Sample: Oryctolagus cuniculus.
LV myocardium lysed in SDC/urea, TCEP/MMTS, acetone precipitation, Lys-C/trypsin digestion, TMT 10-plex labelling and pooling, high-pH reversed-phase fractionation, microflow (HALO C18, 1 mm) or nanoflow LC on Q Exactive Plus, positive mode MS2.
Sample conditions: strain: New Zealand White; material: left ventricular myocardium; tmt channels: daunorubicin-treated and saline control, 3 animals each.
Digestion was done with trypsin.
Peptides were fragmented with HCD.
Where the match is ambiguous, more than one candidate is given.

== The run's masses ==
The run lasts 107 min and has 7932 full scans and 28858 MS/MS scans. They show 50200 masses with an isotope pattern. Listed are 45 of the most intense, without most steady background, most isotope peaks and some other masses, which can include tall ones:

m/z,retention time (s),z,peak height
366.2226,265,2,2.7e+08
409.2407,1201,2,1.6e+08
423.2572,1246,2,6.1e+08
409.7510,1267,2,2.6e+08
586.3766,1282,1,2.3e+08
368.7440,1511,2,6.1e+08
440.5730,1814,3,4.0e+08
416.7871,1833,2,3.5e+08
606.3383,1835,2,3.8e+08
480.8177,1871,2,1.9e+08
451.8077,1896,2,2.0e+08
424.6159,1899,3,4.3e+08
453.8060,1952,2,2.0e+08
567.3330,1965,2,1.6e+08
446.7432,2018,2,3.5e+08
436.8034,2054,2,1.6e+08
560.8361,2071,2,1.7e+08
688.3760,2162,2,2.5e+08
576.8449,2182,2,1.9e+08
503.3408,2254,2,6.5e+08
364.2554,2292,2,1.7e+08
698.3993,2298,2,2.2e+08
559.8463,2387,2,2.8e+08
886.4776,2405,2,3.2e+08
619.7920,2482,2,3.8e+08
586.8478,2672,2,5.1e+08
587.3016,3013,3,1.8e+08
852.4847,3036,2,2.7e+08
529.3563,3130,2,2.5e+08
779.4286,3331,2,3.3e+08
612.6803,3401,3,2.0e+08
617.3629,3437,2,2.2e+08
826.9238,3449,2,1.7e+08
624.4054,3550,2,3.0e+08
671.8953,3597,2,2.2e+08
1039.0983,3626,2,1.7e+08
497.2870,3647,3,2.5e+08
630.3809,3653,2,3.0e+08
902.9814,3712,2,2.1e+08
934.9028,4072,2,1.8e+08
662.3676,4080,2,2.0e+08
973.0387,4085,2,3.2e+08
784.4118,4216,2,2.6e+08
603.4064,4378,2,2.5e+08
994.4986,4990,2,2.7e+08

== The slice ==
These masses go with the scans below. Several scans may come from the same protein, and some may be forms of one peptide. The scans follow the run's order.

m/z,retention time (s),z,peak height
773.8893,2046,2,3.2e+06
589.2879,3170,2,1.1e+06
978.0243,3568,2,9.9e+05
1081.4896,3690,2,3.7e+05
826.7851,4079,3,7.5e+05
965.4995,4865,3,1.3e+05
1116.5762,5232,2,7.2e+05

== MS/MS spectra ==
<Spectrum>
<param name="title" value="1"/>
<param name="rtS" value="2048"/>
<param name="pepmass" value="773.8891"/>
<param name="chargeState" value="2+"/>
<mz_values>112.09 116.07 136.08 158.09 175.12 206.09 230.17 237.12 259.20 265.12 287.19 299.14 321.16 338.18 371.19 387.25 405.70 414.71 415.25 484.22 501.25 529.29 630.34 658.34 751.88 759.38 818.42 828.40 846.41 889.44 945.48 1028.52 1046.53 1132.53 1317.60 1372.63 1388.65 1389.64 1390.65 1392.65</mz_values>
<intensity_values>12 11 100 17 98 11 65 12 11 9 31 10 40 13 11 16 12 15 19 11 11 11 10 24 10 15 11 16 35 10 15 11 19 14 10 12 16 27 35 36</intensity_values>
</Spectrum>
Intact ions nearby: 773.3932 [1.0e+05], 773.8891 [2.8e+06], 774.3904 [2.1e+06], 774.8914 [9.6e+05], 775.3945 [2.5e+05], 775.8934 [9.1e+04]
Annotation:
136.08: immonium Y
175.12: y1
230.17: cleaved tag
321.16: y2-NH3
846.41: b7
287.19: b1
658.34: b5
1046.53: b9
415.25: b2
158.09: y1-NH3
387.25: a2
828.40: b7-H2O
759.38: b6
945.48: b8
1132.53: y10
338.18: y2
112.09: immonium R-NH3
237.12: TY-CO internal
259.20: a1
1028.52: b9-H2O
818.42: a7
501.25: y3
529.29: b4
484.22: y3-NH3
889.44: y7
630.34: a5
265.12: TY internal
Sequence: [TMT6plex]-GQGGETSVTYYR [very high, 99%]

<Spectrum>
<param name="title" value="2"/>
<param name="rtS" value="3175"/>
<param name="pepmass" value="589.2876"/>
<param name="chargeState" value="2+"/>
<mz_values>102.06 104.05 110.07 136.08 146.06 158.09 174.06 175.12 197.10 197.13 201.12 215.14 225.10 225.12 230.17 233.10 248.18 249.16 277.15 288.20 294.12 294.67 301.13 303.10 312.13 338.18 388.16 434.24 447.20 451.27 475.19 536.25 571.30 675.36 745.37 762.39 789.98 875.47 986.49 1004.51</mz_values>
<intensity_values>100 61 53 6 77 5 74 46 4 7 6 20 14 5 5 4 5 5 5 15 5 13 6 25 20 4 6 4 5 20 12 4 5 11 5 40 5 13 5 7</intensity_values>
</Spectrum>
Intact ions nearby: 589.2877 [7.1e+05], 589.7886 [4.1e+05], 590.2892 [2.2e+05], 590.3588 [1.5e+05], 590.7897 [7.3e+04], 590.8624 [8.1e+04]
Annotation:
102.06: immonium E
146.06: a1
174.06: b1
104.05: immonium M
110.07: immonium H
175.12: y1
762.39: y6
303.10: b2
451.27: y3
312.13: SSH internal
288.20: y2
225.10: SH internal
875.47: y7
294.67: y4 2+
475.19: SSHY internal
675.36: y5
1004.51: y8
388.16: SHY internal
301.13: HY internal
201.12: LS internal
136.08: immonium Y
294.12: SSH-H2O internal
571.30: y4-NH3
745.37: y6-NH3
277.15: YL internal
158.09: y1-NH3
249.16: YL-CO internal
434.24: y3-NH3
338.18: y5 2+
197.10: SH-CO internal
Sequence: [Acetyl]-MELSSHYLR [very high, 99%]

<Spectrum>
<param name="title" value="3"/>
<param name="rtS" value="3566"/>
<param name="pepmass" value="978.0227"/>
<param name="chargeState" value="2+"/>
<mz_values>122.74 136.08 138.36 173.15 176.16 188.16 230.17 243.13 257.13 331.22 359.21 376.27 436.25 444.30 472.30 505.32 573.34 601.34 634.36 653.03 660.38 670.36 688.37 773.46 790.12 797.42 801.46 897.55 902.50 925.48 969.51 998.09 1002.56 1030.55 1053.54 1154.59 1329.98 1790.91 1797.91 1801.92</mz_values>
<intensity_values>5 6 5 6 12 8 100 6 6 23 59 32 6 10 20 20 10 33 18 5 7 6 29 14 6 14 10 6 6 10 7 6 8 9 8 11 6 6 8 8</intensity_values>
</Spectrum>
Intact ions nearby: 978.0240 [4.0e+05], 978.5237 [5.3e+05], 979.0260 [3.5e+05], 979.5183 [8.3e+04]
Annotation:
230.17: cleaved tag
359.21: b1
601.34: b3
376.27: y1
688.37: b4
331.22: a1
472.30: b2
505.32: y2
634.36: y3
773.46: a5
797.42: y4
1154.59: y7
801.46: b5
573.34: a3
444.30: a2
925.48: y5
1030.55: b7
1053.54: y6
1002.56: a7
660.38: a4
969.51: precursor-NH3 2+
136.08: immonium Y
670.36: b4-H2O
902.50: b6
243.13: IE internal
257.13: QQ internal
Sequence: [TMT6plex]-EIESLTQQYEEK[TMT6plex] [very high, 99%]

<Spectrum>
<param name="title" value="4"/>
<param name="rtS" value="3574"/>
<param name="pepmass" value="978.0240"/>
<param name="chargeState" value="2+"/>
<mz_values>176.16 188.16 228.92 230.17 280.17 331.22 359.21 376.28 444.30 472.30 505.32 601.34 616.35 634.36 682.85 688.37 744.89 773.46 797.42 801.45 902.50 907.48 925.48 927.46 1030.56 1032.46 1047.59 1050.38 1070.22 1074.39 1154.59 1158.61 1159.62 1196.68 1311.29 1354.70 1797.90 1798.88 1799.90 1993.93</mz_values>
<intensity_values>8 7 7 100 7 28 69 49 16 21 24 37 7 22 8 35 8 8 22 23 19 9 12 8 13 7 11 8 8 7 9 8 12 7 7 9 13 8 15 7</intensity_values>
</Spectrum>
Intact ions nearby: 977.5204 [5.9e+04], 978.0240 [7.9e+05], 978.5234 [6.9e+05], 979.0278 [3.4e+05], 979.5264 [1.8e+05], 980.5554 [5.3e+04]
Same precursor as scan 3 and at about the same time. Recurring here: scan 3's b6, b7, y1, y2, y3, y4, y5 and y7.
Annotation:
230.17: cleaved tag
359.21: b1
376.28: y1
601.34: b3
688.37: b4
331.22: a1
505.32: y2
801.45: b5
634.36: y3
797.42: y4
472.30: b2
902.50: b6
444.30: a2
1030.56: b7
925.48: y5
1154.59: y7
1354.70: y9
907.48: y5-H2O
1158.61: b8
773.46: a5
616.35: y3-H2O
Sequence: [TMT6plex]-EIESLTQQYEEK[TMT6plex] [very high, 99%]

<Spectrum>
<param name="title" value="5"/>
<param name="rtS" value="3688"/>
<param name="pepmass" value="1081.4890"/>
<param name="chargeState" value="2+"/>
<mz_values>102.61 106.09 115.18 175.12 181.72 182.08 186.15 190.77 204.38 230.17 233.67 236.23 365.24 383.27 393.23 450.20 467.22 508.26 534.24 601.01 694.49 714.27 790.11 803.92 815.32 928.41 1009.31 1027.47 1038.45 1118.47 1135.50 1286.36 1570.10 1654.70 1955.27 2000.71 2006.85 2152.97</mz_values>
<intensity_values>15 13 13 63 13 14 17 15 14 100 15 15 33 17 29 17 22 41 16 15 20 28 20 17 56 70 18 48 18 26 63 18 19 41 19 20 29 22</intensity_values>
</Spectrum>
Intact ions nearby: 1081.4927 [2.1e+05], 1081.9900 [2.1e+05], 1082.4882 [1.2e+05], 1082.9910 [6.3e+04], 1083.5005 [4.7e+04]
Annotation:
230.17: cleaved tag
928.41: b6
1135.50: y10
175.12: y1
815.32: b5
1027.47: b7
508.26: b2
1654.70: y15
365.24: a1
393.23: b1
714.27: b4
1118.47: y10-NH3
467.22: y3
1038.45: y9
450.20: y3-NH3
Sequence: [TMT6plex]-YDGC[Methylthio]TIVPGEQGAEYER [very high, 99%]

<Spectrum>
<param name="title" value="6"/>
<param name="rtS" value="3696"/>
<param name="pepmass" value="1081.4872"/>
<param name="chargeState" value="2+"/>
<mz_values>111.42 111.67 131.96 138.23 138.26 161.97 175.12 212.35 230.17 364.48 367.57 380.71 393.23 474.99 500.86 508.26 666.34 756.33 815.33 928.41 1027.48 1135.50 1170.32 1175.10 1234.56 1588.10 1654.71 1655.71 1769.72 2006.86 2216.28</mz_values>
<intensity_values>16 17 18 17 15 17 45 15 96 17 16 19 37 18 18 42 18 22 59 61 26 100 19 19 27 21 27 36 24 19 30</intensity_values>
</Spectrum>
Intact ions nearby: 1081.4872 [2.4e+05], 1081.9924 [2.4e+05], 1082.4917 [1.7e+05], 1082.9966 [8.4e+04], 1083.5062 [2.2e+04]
Same precursor as scan 5 and at about the same time. Shared peaks include scan 5's b1, b2, b5, b6, b7, y1, y10 and y15.
Annotation:
1135.50: y10
230.17: cleaved tag
928.41: b6
815.33: b5
175.12: y1
508.26: b2
393.23: b1
1655.71: y15 isotope
1654.71: y15
1234.56: y11
1027.48: b7
1769.72: y16
Sequence: [TMT6plex]-YDGC[Methylthio]TIVPGEQGAEYER [high, 90%]

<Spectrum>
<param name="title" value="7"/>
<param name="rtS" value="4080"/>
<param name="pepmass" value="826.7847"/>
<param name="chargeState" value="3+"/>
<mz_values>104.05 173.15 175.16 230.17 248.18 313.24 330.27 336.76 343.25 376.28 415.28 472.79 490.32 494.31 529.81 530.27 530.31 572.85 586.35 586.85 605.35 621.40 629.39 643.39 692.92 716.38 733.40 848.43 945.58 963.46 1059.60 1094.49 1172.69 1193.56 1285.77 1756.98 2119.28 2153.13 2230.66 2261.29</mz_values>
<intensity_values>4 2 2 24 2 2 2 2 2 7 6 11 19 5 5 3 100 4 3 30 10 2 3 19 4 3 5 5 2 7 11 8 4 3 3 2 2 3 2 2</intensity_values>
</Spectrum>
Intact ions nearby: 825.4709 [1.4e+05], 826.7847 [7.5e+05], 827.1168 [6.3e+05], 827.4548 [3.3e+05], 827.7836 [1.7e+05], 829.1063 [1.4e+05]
Annotation:
530.31: b5 2+
586.85: b6 2+
230.17: cleaved tag
490.32: y2
643.39: b7 2+
1059.60: b5
472.79: b4 2+
605.35: y3
1094.49: y7
376.28: y1
963.46: y6
415.28: b3 2+
733.40: y4
848.43: y5
692.92: b8 2+
104.05: immonium M
1172.69: b6
716.38: y4-NH3
1285.77: b7
1193.56: y8
Sequence: [TMT6plex]-K[TMT6plex]LEDDILVMDDQN[Deamidated]NK[TMT6plex] [very high, 98%]

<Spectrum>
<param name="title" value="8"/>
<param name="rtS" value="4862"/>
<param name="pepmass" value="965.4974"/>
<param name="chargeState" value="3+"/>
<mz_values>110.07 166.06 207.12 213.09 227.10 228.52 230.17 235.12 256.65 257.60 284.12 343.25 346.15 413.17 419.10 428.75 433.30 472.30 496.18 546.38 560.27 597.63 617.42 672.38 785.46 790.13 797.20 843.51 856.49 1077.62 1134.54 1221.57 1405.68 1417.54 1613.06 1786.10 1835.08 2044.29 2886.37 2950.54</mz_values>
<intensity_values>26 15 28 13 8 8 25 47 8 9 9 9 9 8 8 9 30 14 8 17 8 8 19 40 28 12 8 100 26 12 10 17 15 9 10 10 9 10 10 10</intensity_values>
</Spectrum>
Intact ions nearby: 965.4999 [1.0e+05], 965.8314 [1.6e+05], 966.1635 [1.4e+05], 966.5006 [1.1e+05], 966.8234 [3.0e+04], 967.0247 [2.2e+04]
Annotation:
843.51: y6
235.12: PH internal
672.38: b4
433.30: y2
785.46: b5
207.12: PH-CO internal
856.49: b6
110.07: immonium H
230.17: cleaved tag
617.42: y4
546.38: y3
1221.57: b9
1405.68: b11
472.30: b2
213.09: PD internal
1077.62: y8
1134.54: b8
343.25: b1
284.12: APD internal
227.10: EP internal
413.17: PDAE internal
Sequence: [TMT6plex]-LEAEIAC[Methylthio]ESLAPDAEPHPEAIGK[TMT6plex] [very high, 99%]

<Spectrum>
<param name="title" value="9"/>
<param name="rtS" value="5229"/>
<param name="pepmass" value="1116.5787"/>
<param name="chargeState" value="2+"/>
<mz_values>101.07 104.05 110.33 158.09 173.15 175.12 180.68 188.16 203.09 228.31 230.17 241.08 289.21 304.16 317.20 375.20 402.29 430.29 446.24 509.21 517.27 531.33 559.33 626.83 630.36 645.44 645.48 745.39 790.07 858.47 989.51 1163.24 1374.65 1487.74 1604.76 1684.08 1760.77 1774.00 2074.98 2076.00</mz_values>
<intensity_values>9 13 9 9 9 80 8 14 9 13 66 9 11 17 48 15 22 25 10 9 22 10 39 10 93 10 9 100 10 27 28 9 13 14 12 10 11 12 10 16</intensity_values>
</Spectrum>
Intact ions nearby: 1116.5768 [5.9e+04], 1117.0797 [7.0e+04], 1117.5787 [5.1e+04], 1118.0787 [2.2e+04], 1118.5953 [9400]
Annotation:
745.39: b5
175.12: y1
230.17: cleaved tag
317.20: b1
559.33: b3
989.51: b7
858.47: b6
430.29: b2
402.29: a2
517.27: y5
304.16: y2
375.20: y3
104.05: immonium M
289.21: a1
446.24: y4
531.33: a3
101.07: immonium Q
158.09: y1-NH3
Sequence: [TMT6plex]-SLEADLMQLQEDLAAAER [very high, 98%]

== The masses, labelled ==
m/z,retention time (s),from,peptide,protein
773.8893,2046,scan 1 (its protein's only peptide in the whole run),[TMT6plex]-GQGGETSVTYYR,Cytochrome b5 type B (G1STN6) (rests on one peptide)
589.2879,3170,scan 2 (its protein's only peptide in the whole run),[Acetyl]-MELSSHYLR,BOLA2B (rests on one peptide)
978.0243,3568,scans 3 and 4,[TMT6plex]-EIESLTQQYEEK[TMT6plex],MYH11
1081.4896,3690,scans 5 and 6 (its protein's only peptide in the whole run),[TMT6plex]-YDGC[Methylthio]TIVPGEQGAEYER,Coactosin-like protein (A0A5F9CDG0) (rests on one peptide)
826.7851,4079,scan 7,[TMT6plex]-K[TMT6plex]LEDDILVMDDQN[Deamidated]NK[TMT6plex],MYH11
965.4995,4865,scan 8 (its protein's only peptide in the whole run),[TMT6plex]-LEAEIAC[Methylthio]ESLAPDAEPHPEAIGK[TMT6plex],LAGE3 (rests on one peptide)
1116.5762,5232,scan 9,[TMT6plex]-SLEADLMQLQEDLAAAER,MYH11

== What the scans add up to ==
- Scans 3, 4, 7 and 9: 3 peptides of Myosin-11 (MYH11, P35748). These scans cover residues 982-996, 1400-1411 and 1684-1701 of its 1972 residues.